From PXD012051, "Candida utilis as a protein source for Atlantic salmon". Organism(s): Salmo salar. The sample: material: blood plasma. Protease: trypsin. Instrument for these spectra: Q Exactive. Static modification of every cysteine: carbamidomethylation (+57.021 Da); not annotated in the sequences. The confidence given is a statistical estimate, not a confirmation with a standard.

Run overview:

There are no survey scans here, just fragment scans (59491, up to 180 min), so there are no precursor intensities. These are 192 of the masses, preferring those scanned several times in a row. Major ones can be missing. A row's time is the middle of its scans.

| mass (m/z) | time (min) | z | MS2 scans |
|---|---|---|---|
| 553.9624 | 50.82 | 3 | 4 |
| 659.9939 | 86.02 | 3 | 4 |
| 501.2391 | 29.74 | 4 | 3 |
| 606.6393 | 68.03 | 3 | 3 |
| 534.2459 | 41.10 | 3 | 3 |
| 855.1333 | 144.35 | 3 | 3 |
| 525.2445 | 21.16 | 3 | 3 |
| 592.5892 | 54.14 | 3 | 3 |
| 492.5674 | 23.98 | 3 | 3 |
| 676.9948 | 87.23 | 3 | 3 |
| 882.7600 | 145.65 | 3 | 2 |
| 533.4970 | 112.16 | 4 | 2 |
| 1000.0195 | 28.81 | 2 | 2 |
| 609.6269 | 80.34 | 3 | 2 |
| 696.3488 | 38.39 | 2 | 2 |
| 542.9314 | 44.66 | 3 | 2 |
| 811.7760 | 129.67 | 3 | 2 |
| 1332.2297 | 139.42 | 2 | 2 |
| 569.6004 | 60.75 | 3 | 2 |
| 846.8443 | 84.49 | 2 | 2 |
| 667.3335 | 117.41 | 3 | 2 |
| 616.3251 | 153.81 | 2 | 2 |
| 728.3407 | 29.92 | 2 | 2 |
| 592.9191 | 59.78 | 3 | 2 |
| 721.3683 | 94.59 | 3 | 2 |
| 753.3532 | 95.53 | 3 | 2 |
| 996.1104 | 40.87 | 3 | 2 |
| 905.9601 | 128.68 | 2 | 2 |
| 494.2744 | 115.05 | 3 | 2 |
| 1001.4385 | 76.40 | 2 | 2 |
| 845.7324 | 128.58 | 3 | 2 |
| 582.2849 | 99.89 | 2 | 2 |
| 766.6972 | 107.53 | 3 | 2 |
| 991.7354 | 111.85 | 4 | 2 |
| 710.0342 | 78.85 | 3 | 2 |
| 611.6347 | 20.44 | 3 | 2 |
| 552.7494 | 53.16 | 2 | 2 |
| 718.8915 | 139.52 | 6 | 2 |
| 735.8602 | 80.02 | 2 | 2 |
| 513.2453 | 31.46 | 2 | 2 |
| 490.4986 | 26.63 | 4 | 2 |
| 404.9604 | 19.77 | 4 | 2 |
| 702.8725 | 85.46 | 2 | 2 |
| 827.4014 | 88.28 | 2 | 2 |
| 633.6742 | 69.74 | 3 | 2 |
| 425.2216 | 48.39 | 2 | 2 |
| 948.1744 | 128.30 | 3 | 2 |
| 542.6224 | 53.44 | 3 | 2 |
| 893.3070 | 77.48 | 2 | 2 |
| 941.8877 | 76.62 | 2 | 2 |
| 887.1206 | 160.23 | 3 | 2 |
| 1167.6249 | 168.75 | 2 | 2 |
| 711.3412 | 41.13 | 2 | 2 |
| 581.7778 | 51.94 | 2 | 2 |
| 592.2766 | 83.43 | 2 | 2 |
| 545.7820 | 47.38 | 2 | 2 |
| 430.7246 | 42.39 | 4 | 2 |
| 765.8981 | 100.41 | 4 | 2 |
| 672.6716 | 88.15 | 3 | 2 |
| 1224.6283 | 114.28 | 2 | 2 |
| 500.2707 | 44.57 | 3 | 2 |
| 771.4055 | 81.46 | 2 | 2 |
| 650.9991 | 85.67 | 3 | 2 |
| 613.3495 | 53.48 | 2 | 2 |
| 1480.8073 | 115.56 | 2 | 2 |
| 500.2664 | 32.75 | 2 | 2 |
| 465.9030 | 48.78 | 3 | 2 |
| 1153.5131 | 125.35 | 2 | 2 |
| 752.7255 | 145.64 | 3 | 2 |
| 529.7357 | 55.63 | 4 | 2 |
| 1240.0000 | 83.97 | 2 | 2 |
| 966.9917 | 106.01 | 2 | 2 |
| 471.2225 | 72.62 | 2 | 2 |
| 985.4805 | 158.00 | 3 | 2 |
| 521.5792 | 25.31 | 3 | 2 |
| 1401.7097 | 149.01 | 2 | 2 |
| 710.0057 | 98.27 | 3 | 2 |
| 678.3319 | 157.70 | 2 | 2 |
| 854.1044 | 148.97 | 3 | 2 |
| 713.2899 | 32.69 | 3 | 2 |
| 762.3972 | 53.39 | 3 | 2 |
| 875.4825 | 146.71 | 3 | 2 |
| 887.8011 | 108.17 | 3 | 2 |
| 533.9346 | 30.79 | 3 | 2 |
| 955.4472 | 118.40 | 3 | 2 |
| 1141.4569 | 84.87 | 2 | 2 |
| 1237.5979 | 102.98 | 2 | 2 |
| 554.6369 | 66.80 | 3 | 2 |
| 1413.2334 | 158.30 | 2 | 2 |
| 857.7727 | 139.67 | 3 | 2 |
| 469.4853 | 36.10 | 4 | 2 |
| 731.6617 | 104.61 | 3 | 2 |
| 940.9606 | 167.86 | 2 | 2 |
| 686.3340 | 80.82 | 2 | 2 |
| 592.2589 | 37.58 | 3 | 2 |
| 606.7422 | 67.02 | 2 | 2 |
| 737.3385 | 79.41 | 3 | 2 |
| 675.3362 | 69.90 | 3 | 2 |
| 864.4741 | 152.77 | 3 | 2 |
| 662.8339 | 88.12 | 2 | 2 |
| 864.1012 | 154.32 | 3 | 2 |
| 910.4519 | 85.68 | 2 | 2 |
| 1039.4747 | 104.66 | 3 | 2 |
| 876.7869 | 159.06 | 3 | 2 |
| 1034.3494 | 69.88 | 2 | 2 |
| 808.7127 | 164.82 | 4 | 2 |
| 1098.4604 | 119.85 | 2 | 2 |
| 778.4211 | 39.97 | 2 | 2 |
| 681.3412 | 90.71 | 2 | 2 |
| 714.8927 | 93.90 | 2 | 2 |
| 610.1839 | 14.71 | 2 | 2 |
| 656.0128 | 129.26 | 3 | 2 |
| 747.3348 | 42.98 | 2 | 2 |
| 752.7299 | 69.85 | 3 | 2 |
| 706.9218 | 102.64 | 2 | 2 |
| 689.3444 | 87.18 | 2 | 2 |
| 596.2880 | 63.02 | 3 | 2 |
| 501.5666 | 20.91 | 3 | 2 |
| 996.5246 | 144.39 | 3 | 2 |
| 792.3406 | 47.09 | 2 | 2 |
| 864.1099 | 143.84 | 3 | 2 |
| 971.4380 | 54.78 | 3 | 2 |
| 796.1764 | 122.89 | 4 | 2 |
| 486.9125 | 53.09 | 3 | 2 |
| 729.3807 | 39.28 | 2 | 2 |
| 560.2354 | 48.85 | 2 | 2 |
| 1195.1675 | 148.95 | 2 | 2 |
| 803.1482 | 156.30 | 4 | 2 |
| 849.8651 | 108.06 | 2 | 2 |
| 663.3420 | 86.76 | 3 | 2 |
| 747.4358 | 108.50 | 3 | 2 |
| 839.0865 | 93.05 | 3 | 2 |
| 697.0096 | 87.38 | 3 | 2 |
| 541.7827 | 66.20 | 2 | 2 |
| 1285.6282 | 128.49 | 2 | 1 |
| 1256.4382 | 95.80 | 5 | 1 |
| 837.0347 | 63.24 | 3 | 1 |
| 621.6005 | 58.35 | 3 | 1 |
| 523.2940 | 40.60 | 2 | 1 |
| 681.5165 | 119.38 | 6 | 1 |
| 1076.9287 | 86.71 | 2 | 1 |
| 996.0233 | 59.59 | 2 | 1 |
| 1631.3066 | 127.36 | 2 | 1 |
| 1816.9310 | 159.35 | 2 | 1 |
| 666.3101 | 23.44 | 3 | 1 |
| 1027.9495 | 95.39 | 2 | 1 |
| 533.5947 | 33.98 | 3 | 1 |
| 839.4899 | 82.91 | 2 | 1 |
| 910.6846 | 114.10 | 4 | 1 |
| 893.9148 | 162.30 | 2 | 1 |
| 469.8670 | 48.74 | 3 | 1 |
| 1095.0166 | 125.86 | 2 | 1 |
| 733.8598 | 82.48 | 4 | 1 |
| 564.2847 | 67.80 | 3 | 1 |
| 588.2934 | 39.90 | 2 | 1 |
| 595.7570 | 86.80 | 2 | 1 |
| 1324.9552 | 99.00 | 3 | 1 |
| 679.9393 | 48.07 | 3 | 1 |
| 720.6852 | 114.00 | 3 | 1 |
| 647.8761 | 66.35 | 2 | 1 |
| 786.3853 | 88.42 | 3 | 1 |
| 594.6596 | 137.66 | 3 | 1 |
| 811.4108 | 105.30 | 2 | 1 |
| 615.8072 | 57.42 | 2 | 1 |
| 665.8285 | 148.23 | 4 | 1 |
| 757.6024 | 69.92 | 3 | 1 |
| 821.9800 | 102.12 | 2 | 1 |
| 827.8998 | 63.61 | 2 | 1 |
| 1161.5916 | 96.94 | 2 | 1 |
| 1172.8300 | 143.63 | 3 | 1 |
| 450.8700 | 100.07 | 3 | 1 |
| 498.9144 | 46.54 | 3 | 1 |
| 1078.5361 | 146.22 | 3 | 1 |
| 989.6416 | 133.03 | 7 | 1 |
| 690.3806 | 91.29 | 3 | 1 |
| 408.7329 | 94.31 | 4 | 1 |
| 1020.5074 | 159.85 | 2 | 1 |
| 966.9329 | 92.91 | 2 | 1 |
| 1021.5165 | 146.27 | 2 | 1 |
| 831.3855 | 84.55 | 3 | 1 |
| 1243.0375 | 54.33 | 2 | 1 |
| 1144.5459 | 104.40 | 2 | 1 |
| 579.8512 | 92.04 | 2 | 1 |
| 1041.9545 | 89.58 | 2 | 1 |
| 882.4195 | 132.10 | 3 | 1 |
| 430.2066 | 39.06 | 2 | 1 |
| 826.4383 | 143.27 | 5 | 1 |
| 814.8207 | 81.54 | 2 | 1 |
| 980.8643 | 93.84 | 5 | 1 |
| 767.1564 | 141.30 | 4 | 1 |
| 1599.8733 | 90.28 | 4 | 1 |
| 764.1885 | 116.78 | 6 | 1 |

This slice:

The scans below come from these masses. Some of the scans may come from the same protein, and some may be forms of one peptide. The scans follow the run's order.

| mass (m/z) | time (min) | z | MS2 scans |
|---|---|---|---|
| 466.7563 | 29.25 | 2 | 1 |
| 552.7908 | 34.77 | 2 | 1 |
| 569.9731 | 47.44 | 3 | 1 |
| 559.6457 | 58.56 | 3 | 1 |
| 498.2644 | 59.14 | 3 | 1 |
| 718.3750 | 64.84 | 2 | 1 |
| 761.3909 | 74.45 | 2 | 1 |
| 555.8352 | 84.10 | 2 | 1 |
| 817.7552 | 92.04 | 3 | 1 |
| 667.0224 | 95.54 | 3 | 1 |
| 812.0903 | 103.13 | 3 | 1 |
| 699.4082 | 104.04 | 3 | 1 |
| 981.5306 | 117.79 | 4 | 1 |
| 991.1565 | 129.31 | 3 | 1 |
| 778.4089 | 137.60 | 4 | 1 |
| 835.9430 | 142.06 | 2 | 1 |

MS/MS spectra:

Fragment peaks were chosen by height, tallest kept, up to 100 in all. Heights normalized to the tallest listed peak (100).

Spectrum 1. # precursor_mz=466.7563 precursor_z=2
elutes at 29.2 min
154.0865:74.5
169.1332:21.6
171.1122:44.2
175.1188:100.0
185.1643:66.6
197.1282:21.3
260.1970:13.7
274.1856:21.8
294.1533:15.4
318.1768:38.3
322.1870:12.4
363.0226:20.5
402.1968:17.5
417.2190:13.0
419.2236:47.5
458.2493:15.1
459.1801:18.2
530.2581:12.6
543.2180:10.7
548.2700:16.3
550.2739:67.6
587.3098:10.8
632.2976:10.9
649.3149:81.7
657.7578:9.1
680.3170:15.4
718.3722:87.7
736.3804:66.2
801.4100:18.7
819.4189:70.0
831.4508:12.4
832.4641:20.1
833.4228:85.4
Fragment assignments: 318.1768 = y3 +NGK; 419.2236 = y4 +T; 548.2700 = y5 +E; 649.3149 = y6 +T; 819.4189 = y8 +GL; 171.1122 = b2 +IG; 402.1968 = y4-NH3; 530.2581 = y5-H2O; 801.4100 = y8-H2O
Interpretation: IGLTETNGK
Reliability: almost certain
Source protein: Apolipoprotein B-100 (LOC106571178, A0A1S3M854)

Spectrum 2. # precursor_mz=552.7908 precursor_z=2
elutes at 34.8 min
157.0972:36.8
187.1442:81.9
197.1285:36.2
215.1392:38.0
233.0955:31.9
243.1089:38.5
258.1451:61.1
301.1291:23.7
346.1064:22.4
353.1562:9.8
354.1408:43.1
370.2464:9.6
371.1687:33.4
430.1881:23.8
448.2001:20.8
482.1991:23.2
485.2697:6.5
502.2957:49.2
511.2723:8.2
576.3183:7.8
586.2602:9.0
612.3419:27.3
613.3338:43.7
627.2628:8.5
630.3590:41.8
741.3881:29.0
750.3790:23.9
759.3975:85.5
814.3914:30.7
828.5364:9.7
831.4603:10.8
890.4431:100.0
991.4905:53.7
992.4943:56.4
Fragment assignments: 502.2957 = y4; 630.3590 = y5 +Q; 759.3975 = y6 +E; 890.4431 = y7 +M; 991.4905 = y8 +T; 215.1392 = b2 +IT; 370.2464 = y3-H2O; 485.2697 = y4-NH3; 613.3338 = y5-NH3; 741.3881 = y6-H2O; 197.1285 = b2-H2O; 586.2602 = b5-NH3; 187.1442 = a2; 233.0955 = internal TM; 243.1089 = internal QN; 371.1687 = internal QNQ; 992.4943 = y8 iso1
Interpretation: ITMEQNQIK
Reliability: almost certain
Source protein: Apolipoprotein B-100 (LOC106571178, A0A1S3M854)

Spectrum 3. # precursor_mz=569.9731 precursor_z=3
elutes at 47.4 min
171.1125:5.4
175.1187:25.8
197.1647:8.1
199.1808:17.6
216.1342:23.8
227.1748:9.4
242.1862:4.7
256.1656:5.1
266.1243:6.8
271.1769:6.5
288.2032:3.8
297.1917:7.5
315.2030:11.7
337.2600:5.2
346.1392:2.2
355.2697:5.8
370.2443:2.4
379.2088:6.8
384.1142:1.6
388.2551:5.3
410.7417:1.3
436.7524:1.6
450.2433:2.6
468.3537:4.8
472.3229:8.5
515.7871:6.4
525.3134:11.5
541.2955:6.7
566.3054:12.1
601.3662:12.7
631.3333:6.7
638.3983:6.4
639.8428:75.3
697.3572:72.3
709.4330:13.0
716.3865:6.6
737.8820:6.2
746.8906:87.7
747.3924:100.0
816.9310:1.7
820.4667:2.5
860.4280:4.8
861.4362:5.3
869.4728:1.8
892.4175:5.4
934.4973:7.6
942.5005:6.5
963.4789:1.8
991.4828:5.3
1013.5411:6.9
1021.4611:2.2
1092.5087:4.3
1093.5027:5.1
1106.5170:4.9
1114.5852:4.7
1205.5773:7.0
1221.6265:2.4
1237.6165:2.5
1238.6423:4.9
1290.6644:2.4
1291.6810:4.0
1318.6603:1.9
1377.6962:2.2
Fragment assignments: 175.1187 = y1 +R; 288.2032 = y2 +I; 472.3229 = y4 +AI; 601.3662 = y5 +E; 716.3865 = y6 +D; 436.7524 = y7^2+ +R; 515.7871 = y9^2+ +AS; 566.3054 = y10^2+ +T; 639.8428 = y11^2+ +F; 697.3572 = y12^2+ +D; 746.8906 = y13^2+ +V; 216.1342 = b2 +SK; 315.2030 = b3 +V; 271.1769 = y2-NH3; 942.5005 = y8-NH3; 1013.5411 = y9-NH3; 1114.5852 = y10-NH3; 631.3333 = y11-NH3^2+; 737.8820 = y13-H2O^2+; 297.1917 = b3-H2O; 199.1808 = internal II-CO; 227.1748 = internal II; 747.3924 = y13^2+ iso1
Interpretation: SKVDFTASRDEAIIR
Reliability: almost certain
Source protein: Apolipoprotein B-100 (LOC106571178, A0A1S3M854)

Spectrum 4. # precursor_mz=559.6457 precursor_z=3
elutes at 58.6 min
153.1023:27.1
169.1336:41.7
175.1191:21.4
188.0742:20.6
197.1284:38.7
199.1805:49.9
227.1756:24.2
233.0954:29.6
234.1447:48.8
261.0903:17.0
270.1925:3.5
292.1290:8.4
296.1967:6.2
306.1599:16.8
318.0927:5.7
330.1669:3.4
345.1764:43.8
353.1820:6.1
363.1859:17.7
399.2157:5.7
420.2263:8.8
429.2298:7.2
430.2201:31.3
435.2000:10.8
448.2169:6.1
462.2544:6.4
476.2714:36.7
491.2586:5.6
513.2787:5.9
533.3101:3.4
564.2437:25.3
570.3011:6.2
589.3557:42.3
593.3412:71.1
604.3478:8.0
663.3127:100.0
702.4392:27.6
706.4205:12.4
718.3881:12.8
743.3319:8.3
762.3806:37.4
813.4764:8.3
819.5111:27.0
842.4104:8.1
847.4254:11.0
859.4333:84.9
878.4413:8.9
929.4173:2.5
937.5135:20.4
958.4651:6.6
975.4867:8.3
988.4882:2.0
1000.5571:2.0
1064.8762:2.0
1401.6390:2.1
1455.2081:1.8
Fragment assignments: 234.1447 = y2 +SK; 363.1859 = y3 +E; 476.2714 = y4 +I; 589.3557 = y5 +L; 702.4392 = y6 +L; 533.3101 = b5; 604.3478 = b6 +A; 718.3881 = b7 +N; 847.4254 = b8 +E; 975.4867 = b9 +Q; 345.1764 = y3-H2O; 813.4764 = y7-NH3; 296.1967 = b3-NH3; 958.4651 = b9-NH3; 292.1290 = internal AGY; 330.1669 = internal IES; 420.2263 = internal KAGY
Interpretation: LKAGYANEQLLIESK
Reliability: almost certain
Source protein: Apolipoprotein B-100 (LOC106571178, A0A1S3M854)

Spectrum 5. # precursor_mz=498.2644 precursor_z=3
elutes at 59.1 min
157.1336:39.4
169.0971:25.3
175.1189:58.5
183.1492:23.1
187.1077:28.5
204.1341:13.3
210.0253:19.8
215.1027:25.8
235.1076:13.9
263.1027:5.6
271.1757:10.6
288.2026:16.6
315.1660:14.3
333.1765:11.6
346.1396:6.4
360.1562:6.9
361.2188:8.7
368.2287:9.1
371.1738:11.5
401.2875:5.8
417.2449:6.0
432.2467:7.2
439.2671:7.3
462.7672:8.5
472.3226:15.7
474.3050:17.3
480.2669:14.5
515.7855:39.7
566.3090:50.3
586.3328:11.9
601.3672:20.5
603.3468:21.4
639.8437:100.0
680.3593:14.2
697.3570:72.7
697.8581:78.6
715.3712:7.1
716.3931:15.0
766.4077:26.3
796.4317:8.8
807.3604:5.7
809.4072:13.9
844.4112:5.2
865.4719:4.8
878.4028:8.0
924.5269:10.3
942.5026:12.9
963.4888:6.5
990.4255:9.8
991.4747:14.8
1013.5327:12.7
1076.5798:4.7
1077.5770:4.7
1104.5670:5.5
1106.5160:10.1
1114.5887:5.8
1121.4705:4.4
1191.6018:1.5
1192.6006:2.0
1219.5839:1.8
Against scan 3, the neutral mass is about 215.13 Da lighter. Recurring here: scan 3's y2, y4, y5, y6, y9^2+, y10^2+, y11^2+ and y12^2+.
Fragment assignments: 175.1189 = y1 +R; 288.2026 = y2 +I; 401.2875 = y3 +I; 472.3226 = y4 +A; 601.3672 = y5 +E; 716.3931 = y6 +D; 480.2669 = y8^2+ +SR; 515.7855 = y9^2+ +A; 566.3090 = y10^2+ +T; 639.8437 = y11^2+ +F; 697.3570 = y12^2+ +D; 215.1027 = b2 +VD; 271.1757 = y2-NH3; 942.5026 = y8-NH3; 1013.5327 = y9-NH3; 1114.5887 = y10-NH3; 187.1077 = a2; 235.1076 = internal DF-CO; 263.1027 = internal DF; 697.8581 = y12^2+ iso1
Interpretation: VDFTASRDEAIIR
Reliability: almost certain
Source protein: Apolipoprotein B-100 (LOC106571178, A0A1S3M854)

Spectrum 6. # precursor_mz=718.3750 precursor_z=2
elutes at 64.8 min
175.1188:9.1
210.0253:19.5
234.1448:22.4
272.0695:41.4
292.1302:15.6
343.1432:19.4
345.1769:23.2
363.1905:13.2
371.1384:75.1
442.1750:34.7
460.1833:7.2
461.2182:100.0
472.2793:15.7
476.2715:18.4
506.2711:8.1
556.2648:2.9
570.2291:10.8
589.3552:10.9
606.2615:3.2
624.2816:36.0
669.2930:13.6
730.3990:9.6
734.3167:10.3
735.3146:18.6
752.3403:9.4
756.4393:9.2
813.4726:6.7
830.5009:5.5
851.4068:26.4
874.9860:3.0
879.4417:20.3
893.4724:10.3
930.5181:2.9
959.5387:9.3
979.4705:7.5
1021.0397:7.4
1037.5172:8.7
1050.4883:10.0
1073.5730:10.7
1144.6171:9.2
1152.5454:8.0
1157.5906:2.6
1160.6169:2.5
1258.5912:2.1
Against scan 4, the neutral mass is about 241.18 Da lighter. The peaks in common include scan 4's y2, y3, y4 and y5. Shifted by that mass: scan 4's b5 to 292.1302 (b3 here), b9 to 734.3167 (b7 here).
Fragment assignments: 234.1448 = y2 +SK; 363.1905 = y3 +E; 476.2715 = y4 +I; 589.3552 = y5 +L; 830.5009 = y7 +QL; 959.5387 = y8 +E; 1144.6171 = y10 +AN; 292.1302 = b3 +AGY; 606.2615 = b6 +ANE; 734.3167 = b7 +Q; 1073.5730 = b10 +LLI; 345.1769 = y3-H2O; 813.4726 = y7-NH3; 460.1833 = b5-NH3
Interpretation: AGYANEQLLIESK
Reliability: almost certain
Source protein: Apolipoprotein B-100 (LOC106571178, A0A1S3M854)

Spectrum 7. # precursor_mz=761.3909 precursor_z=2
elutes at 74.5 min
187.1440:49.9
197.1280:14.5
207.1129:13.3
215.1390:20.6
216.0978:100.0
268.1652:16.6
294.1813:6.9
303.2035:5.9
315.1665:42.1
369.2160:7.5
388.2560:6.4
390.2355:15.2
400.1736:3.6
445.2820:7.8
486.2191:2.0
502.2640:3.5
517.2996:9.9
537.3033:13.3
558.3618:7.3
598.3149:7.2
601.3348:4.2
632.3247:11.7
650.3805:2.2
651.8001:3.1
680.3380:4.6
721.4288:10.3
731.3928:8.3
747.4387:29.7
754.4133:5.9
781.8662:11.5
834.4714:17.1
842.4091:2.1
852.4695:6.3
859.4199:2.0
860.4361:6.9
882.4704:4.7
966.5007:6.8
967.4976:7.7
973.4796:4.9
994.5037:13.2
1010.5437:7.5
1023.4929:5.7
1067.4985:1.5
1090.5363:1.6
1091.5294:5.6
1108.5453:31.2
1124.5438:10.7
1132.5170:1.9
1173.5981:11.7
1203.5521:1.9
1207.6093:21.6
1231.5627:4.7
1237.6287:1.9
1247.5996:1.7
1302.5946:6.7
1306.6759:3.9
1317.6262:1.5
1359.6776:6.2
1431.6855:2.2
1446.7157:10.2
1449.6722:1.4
Fragment assignments: 303.2035 = y3 +GVK; 390.2355 = y4 +S; 537.3033 = y5 +F; 650.3805 = y6 +L; 747.4387 = y7 +P; 834.4714 = y8 +S; 994.5037 = y9 +C; 1108.5453 = y10 +N; 1207.6093 = y11 +V; 1306.6759 = y12 +V; 216.0978 = b2 +TN; 315.1665 = b3 +V; 1090.5363 = y10-H2O; 502.2640 = internal PLFSG; 601.3348 = internal PLFSGV
Interpretation: TNVVNCSPLFSGVK
Reliability: almost certain
Source protein: Apolipoprotein B-100 (LOC106571178, A0A1S3M854)

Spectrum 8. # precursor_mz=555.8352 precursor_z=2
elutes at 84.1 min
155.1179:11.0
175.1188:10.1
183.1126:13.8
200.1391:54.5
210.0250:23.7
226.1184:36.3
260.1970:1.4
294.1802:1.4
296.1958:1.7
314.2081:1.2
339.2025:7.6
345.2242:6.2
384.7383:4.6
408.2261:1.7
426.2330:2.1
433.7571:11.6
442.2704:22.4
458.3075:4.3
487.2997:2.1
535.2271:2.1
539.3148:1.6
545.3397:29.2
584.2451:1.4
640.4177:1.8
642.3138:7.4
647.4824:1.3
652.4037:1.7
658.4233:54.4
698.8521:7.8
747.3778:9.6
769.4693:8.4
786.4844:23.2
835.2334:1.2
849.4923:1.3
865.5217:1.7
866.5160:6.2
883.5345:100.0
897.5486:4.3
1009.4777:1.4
Fragment assignments: 175.1188 = y1 +R; 345.2242 = y3 +IG; 458.3075 = y4 +L; 545.3397 = y5 +S; 658.4233 = y6 +L; 786.4844 = y7 +Q; 883.5345 = y8 +P; 442.2704 = y8^2+; 640.4177 = y6-H2O; 384.7383 = y7-H2O^2+; 865.5217 = y8-H2O; 866.5160 = y8-NH3; 433.7571 = y8-NH3^2+; 200.1391 = a2; 226.1184 = internal PQ; 296.1958 = internal LSL-H2O; 314.2081 = internal LSL; 339.2025 = internal IPQ; 426.2330 = internal PQLS; 539.3148 = internal PQLSL; 652.4037 = internal PQLSLI
Interpretation: NIPQLSLIGR
Reliability: almost certain
Source protein: Apolipoprotein B-100 (LOC106571178, A0A1S3M854)

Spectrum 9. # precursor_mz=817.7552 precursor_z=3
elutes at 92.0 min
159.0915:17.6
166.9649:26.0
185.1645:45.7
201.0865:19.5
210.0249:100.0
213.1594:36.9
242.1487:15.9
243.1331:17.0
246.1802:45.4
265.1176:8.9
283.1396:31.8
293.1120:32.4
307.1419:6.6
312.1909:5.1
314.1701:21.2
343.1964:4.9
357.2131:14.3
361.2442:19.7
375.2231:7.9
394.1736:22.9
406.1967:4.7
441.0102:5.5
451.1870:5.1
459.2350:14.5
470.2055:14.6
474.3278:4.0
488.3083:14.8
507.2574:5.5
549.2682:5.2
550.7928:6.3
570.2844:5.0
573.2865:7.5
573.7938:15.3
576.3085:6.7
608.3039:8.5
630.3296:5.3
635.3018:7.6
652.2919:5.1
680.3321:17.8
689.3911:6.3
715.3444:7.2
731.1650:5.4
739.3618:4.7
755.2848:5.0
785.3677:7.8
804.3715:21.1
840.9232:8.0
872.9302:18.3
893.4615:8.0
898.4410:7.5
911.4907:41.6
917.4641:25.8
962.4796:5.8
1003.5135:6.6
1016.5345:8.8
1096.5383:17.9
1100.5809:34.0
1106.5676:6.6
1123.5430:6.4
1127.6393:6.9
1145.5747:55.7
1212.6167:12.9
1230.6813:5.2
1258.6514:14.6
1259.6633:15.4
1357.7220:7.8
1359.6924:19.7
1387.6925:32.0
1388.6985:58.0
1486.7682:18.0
Fragment assignments: 361.2442 = y3 +TLK; 474.3278 = y4 +L; 1127.6393 = y10; 1357.7220 = y12 +TE; 1486.7682 = y13 +E; 213.1594 = b2 +LV; 689.3911 = b6; 872.9302 = y15-NH3^2+; 185.1645 = a2
Interpretation: LVAELYQM[Oxidation]ETENTHSLTLTLK with an M+1 precursor
Reliability: more likely than not
Source protein: Apolipoprotein B-100 (LOC106571178, A0A1S3M854), if the peptide is right

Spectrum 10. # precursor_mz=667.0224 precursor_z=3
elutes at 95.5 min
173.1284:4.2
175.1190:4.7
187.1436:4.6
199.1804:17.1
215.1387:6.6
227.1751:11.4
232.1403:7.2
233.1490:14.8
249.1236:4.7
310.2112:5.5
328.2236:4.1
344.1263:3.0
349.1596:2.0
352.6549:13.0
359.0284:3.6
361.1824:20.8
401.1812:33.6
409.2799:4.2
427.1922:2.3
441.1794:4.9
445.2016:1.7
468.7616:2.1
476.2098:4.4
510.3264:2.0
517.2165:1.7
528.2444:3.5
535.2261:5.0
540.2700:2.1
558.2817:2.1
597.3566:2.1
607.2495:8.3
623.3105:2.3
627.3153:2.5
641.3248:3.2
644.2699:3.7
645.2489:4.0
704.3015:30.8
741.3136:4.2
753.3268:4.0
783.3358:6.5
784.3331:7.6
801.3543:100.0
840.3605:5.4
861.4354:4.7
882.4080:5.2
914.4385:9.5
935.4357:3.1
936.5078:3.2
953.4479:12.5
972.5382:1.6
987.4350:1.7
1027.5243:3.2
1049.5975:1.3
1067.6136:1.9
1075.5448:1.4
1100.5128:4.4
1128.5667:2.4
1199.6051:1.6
Fragment assignments: 175.1190 = y1 +R; 232.1403 = y2 +G; 361.1824 = y3 +E; 476.2098 = y4 +D; 607.2495 = y5 +M; 704.3015 = y6 +P; 352.6549 = y6^2+; 801.3543 = y7 +P; 401.1812 = y7^2+; 914.4385 = y8 +I; 1027.5243 = y9 +L; 1128.5667 = y10 +T; 1199.6051 = y11 +A; 227.1751 = b2 +IL; 328.2236 = b3 +T; 972.5382 = b10; 784.3331 = y7-NH3; 310.2112 = b3-H2O; 409.2799 = b4-H2O; 510.3264 = b5-H2O; 597.3566 = b6-H2O; 1067.6136 = b11-H2O; 199.1804 = a2; 187.1436 = internal LT-CO; 215.1387 = internal LT; 344.1263 = internal PMD; 441.1794 = internal PPMD
Interpretation: ILTVTSGQATLIPPMDEGR
Reliability: almost certain
Source protein: Apolipoprotein B-100 (LOC106571178, A0A1S3M854)

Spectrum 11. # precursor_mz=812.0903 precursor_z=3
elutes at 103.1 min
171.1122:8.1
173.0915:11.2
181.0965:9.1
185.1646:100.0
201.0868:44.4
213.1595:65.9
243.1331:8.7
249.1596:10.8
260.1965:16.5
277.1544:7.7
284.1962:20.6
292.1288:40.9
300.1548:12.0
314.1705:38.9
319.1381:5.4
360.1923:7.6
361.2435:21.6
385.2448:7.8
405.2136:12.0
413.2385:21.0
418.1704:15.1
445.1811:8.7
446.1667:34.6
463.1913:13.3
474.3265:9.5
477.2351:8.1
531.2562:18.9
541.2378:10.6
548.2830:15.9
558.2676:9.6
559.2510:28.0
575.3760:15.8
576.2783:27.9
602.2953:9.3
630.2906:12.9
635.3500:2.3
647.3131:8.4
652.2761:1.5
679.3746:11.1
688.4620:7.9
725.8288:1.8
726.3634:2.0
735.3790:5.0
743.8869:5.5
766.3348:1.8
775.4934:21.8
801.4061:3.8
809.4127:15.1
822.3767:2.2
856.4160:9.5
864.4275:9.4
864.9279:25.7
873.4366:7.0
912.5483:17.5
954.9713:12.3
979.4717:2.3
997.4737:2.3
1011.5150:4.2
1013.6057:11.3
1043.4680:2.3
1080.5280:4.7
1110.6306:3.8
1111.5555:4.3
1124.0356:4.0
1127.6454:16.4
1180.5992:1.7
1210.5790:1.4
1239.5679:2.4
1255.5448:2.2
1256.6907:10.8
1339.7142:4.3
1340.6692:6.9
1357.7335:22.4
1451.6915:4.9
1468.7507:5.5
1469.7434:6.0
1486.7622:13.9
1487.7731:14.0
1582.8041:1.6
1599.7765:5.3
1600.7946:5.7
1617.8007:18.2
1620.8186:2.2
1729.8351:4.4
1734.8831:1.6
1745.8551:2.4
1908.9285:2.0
Fragment assignments: 260.1965 = y2 +LK; 361.2435 = y3 +T; 474.3265 = y4 +L; 575.3760 = y5 +T; 688.4620 = y6 +L; 775.4934 = y7 +S; 912.5483 = y8 +H; 1013.6057 = y9 +T; 1127.6454 = y10 +N; 1256.6907 = y11 +E; 1357.7335 = y12 +T; 679.3746 = y12^2+; 1486.7622 = y13 +E; 743.8869 = y13^2+; 1617.8007 = y14 +M; 809.4127 = y14^2+; 1745.8551 = y15 +Q; 873.4366 = y15^2+; 1908.9285 = y16 +Y; 954.9713 = y16^2+; 1011.5150 = y17^2+ +L; 1111.5555 = y19^2+ +AE; 213.1595 = b2 +LV; 284.1962 = b3 +A; 413.2385 = b4 +E; 1110.6306 = y10-NH3; 1339.7142 = y12-H2O; 1468.7507 = y13-H2O; 1469.7434 = y13-NH3; 735.3790 = y13-NH3^2+; 1599.7765 = y14-H2O; 1600.7946 = y14-NH3; 864.4275 = y15-H2O^2+; 864.9279 = y15-NH3^2+; 185.1646 = a2; 385.2448 = a4; 171.1122 = internal VA; 173.0915 = internal AE-CO; 201.0868 = internal AE; 243.1331 = internal EL; 249.1596 = internal LY-CO; 277.1544 = internal LY; 292.1288 = internal YQ; 300.1548 = internal VAE; 314.1705 = internal AEL; 405.2136 = internal LYQ; 477.2351 = internal AELY; 1487.7731 = y13 iso1
Interpretation: LVAELYQMETENTHSLTLTLK
Reliability: almost certain
Source protein: Apolipoprotein B-100 (LOC106571178, A0A1S3M854)

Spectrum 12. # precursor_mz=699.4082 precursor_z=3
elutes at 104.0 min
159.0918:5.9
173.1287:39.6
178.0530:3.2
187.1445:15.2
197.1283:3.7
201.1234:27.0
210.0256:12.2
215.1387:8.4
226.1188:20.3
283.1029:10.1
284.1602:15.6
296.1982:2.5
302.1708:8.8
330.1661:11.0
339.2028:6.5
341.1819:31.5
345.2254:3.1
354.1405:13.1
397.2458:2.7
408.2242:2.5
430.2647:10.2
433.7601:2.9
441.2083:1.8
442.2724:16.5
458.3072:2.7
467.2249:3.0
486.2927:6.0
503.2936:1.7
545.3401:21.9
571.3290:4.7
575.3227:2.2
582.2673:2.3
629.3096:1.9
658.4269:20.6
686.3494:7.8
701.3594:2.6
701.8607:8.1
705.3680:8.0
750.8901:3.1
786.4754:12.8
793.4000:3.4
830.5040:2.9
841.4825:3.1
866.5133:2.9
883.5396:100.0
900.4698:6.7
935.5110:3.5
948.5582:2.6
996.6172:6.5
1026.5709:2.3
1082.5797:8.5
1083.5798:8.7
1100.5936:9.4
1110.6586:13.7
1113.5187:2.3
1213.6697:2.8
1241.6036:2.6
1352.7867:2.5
Compared with scan 8, this peptide measures about 985.55 Da heavier. Shared peaks include scan 8's y3, y4, y5, y6, y7, y8 and y8^2+.
Fragment assignments: 345.2254 = y3 +IGR; 458.3072 = y4 +L; 545.3401 = y5 +S; 658.4269 = y6 +L; 786.4754 = y7 +Q; 883.5396 = y8 +P; 442.2724 = y8^2+; 996.6172 = y9 +I; 1110.6586 = y10 +N; 1352.7867 = y12 +NK; 841.4825 = y15^2+ +DIT; 948.5582 = y17^2+ +TI; 201.1234 = b2 +SI; 302.1708 = b3 +T; 1100.5936 = b10; 1213.6697 = b11 +I; 866.5133 = y8-NH3; 433.7601 = y8-NH3^2+; 284.1602 = b3-H2O; 397.2458 = b4-H2O; 1082.5797 = b10-H2O; 1083.5798 = b10-NH3; 173.1287 = a2; 187.1445 = internal IT-CO; 197.1283 = internal IT-H2O; 215.1387 = internal IT; 226.1188 = internal PQ; 330.1661 = internal TID; 339.2028 = internal IPQ
Interpretation: SITIDITNKNIPQLSLIGR
Reliability: almost certain
Source protein: Apolipoprotein B-100 (LOC106571178, A0A1S3M854)

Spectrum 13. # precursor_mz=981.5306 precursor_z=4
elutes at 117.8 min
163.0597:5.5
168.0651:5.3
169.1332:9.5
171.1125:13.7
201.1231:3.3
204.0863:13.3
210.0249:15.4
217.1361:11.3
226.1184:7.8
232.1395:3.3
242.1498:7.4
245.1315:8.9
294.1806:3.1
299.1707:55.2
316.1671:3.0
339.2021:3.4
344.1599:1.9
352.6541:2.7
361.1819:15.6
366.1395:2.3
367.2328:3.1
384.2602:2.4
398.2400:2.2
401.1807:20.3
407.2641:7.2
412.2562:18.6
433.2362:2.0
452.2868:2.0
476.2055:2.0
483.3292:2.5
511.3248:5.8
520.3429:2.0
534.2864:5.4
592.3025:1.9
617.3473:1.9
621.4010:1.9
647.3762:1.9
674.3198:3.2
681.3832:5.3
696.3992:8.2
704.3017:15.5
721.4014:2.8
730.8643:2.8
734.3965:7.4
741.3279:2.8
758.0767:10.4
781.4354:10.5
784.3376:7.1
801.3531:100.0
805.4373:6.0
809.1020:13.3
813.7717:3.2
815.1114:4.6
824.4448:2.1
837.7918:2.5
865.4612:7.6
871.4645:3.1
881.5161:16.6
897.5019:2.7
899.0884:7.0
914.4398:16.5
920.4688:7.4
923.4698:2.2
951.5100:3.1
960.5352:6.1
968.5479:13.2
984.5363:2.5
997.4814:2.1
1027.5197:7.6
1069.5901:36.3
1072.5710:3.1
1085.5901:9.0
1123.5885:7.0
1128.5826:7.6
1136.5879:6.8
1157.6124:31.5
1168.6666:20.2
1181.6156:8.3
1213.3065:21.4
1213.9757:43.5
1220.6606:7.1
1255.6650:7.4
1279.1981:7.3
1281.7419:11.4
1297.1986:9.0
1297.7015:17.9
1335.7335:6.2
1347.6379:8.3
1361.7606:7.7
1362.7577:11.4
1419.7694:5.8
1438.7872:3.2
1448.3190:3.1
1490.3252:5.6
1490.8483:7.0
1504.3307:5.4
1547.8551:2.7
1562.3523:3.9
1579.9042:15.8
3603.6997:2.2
Fragment assignments: 232.1395 = y2 +GR; 361.1819 = y3 +E; 476.2055 = y4 +D; 704.3017 = y6 +PM; 352.6541 = y6^2+; 801.3531 = y7 +P; 401.1807 = y7^2+; 914.4398 = y8 +I; 1027.5197 = y9 +L; 1213.3065 = y34^3+; 171.1125 = b2 +LG; 452.2868 = b5 +IPA; 1361.7606 = b26^2+; 1504.3307 = b29^2+ +ATL; 1297.1986 = y24-H2O^2+; 1547.8551 = b15-H2O; 1438.7872 = b28-H2O^2+; 339.2021 = internal GIPA; 1297.7015 = y24-H2O^2+ iso1
Interpretation: LGIPAPQGSTQLFRVSNRILTVTSGQATLIPPMDEGR with an M+2 precursor
Reliability: highly likely
Source protein: Apolipoprotein B-100 (LOC106571178, A0A1S3M854)

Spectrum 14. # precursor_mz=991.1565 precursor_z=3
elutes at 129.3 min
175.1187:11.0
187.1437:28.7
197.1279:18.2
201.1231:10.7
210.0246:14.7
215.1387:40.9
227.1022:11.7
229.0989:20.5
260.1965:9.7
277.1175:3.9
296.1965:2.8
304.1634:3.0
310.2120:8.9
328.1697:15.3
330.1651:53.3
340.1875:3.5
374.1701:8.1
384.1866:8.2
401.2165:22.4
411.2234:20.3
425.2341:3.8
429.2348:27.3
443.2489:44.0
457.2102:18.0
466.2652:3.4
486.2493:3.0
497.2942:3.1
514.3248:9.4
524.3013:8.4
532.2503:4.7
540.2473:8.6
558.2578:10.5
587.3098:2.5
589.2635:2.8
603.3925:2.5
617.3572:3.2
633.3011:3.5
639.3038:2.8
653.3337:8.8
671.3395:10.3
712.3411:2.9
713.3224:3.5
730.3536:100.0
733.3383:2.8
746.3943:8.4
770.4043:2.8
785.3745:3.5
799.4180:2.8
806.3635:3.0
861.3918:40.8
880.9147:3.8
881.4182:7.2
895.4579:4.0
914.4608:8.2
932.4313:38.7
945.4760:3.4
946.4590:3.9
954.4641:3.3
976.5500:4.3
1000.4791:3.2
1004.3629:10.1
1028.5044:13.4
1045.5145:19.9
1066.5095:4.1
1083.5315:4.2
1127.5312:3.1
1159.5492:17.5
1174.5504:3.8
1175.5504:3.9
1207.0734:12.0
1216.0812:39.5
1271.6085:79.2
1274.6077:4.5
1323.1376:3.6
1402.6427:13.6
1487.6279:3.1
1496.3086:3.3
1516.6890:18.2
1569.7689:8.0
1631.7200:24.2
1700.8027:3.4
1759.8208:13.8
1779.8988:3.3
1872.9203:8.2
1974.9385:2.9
Fragment assignments: 175.1187 = y1 +R; 304.1634 = y2 +E; 401.2165 = y3 +P; 532.2503 = y4 +M; 633.3011 = y5 +T; 730.3536 = y6 +P; 861.3918 = y7 +M; 932.4313 = y8 +A; 1045.5145 = y9 +L; 1174.5504 = y10 +E; 1271.6085 = y11 +P; 1402.6427 = y12 +M; 1516.6890 = y13 +N; 1631.7200 = y14 +D; 1759.8208 = y15 +K; 1872.9203 = y16 +L; 215.1387 = b2 +IT; 443.2489 = b4 +LD; 770.4043 = b7 +VPM; 384.1866 = y3-NH3; 712.3411 = y6-H2O; 713.3224 = y6-NH3; 1207.0734 = y21-NH3^2+; 197.1279 = b2-H2O; 310.2120 = b3-H2O; 425.2341 = b4-H2O; 524.3013 = b5-H2O; 1779.8988 = b16-H2O; 187.1437 = a2; 227.1022 = internal PE; 229.0989 = internal PM; 328.1697 = internal VPM; 330.1651 = internal TLD; 340.1875 = internal PEL; 411.2234 = internal PELA; 429.2348 = internal TLDV; 457.2102 = internal PMVE; 558.2578 = internal PMVET; 671.3395 = internal PMVETL; 1175.5504 = y10 iso1
Interpretation: ITLDVPMVETLKDNMPELAMPTMPER
Reliability: almost certain
Source protein: Apolipoprotein B-100 (LOC106571178, A0A1S3M854)

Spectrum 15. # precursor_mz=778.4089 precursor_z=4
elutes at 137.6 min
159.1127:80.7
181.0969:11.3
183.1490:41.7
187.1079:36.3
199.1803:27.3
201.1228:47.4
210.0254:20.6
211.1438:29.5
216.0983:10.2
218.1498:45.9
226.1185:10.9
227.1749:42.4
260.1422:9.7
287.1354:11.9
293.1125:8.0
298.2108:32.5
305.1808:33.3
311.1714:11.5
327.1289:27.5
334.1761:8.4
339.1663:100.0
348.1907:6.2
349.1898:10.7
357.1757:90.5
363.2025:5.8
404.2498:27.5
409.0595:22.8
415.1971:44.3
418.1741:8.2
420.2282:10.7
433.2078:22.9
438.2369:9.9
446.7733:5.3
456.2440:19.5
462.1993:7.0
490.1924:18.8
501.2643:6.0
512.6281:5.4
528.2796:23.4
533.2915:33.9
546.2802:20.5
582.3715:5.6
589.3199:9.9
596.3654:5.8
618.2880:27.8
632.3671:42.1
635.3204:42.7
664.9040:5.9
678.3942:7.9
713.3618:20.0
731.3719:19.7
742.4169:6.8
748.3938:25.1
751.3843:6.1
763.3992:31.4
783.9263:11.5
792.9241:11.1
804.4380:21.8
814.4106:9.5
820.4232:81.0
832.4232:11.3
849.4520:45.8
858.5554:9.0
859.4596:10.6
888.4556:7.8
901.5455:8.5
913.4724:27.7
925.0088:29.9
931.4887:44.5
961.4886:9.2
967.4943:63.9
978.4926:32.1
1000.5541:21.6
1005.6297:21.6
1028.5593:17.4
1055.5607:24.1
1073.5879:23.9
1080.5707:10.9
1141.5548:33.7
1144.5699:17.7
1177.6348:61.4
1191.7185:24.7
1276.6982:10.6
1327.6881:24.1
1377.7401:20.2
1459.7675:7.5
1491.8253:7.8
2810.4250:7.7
Fragment assignments: 218.1498 = y2 +AK; 305.1808 = y3 +S; 404.2498 = y4 +V; 533.2915 = y5 +E; 632.3671 = y6 +V; 763.3992 = y7 +M; 820.4232 = y8 +G; 967.4943 = y9 +F; 1080.5707 = y10 +L; 1177.6348 = y11 +P; 589.3199 = y11^2+; 1276.6982 = y12 +V; 1377.7401 = y13 +T; 1327.6881 = y24^2+; 357.1757 = b3 +EVQ; 456.2440 = b4 +V; 888.4556 = b8; 339.1663 = b3-H2O; 438.2369 = b4-H2O; 201.1228 = a2; 348.1907 = internal FSI; 433.2078 = internal PTFS
Interpretation: EVQVPTFSIPN[Deamidated]DYKLTVPLFGMVEVSAK with an M+1 precursor
Reliability: highly likely
Source protein: Apolipoprotein B-100 (LOC106571178, A0A1S3M854)

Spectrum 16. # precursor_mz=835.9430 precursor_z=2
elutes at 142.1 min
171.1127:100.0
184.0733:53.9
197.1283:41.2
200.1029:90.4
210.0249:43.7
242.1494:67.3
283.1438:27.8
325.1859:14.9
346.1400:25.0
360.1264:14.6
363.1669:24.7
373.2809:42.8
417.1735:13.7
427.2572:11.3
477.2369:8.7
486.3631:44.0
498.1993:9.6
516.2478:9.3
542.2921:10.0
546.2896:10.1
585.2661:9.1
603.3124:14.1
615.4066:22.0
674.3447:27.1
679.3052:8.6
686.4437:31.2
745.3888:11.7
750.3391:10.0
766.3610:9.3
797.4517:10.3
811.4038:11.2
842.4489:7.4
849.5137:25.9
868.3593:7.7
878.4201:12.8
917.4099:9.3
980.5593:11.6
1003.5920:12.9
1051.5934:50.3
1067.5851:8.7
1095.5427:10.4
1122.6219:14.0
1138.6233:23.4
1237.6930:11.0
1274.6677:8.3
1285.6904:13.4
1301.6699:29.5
Fragment assignments: 373.2809 = y3 +LLK; 486.3631 = y4 +I; 615.4066 = y5 +E; 686.4437 = y6 +A; 849.5137 = y7 +Y; 1067.5851 = y9 +AM[Oxidation]; 1138.6233 = y10 +A; 1301.6699 = y11 +Y; 171.1127 = b2 +GI; 242.1494 = b3 +A; 516.2478 = b5-NH3; 363.1669 = internal AQY; 427.2572 = internal AEIL; 477.2369 = internal YAEI
Interpretation: GIAQYAAM[Oxidation]YAEILLK
Reliability: almost certain
Source protein: Apolipoprotein B-100 (LOC106571178, A0A1S3M854)

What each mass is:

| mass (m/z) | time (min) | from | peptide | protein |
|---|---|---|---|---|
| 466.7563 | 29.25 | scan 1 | IGLTETNGK | Apolipoprotein B-100 (A0A1S3M854) |
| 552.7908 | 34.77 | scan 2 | ITMEQNQIK | Apolipoprotein B-100 (A0A1S3M854) |
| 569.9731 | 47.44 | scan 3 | SKVDFTASRDEAIIR | Apolipoprotein B-100 (A0A1S3M854) |
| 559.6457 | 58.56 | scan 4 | LKAGYANEQLLIESK | Apolipoprotein B-100 (A0A1S3M854) |
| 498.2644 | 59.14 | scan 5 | VDFTASRDEAIIR | Apolipoprotein B-100 (A0A1S3M854) |
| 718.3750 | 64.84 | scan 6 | AGYANEQLLIESK | Apolipoprotein B-100 (A0A1S3M854) |
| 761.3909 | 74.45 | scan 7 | TNVVNCSPLFSGVK | Apolipoprotein B-100 (A0A1S3M854) |
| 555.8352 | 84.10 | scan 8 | NIPQLSLIGR | Apolipoprotein B-100 (A0A1S3M854) |
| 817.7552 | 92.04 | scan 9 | LVAELYQM[Oxidation]ETENTHSLTLTLK with an M+1 precursor (uncertain) | Apolipoprotein B-100 (A0A1S3M854), if the peptide is right |
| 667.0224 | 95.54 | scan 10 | ILTVTSGQATLIPPMDEGR | Apolipoprotein B-100 (A0A1S3M854) |
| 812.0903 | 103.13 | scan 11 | LVAELYQMETENTHSLTLTLK | Apolipoprotein B-100 (A0A1S3M854) |
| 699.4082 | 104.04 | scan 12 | SITIDITNKNIPQLSLIGR | Apolipoprotein B-100 (A0A1S3M854) |
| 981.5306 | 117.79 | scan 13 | LGIPAPQGSTQLFRVSNRILTVTSGQATLIPPMDEGR with an M+2 precursor | Apolipoprotein B-100 (A0A1S3M854) |
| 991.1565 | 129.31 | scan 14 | ITLDVPMVETLKDNMPELAMPTMPER | Apolipoprotein B-100 (A0A1S3M854) |
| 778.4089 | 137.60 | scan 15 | EVQVPTFSIPN[Deamidated]DYKLTVPLFGMVEVSAK with an M+1 precursor | Apolipoprotein B-100 (A0A1S3M854) |
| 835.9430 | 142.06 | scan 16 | GIAQYAAM[Oxidation]YAEILLK | Apolipoprotein B-100 (A0A1S3M854) |

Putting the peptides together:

- Scans 1, 2, 3, 4, 5, 6, 7, 8, 10, 11, 12, 13, 14, 15 and 16: 15 peptides of Apolipoprotein B-100 (LOC106571178, A0A1S3M854). These scans cover residues 791-805, 911-970, 1076-1103, 1230-1255, 1313-1340, 1512-1526, 1566-1580 and 1723-1743 of its 3313 residues. Scan 9 may belong here too.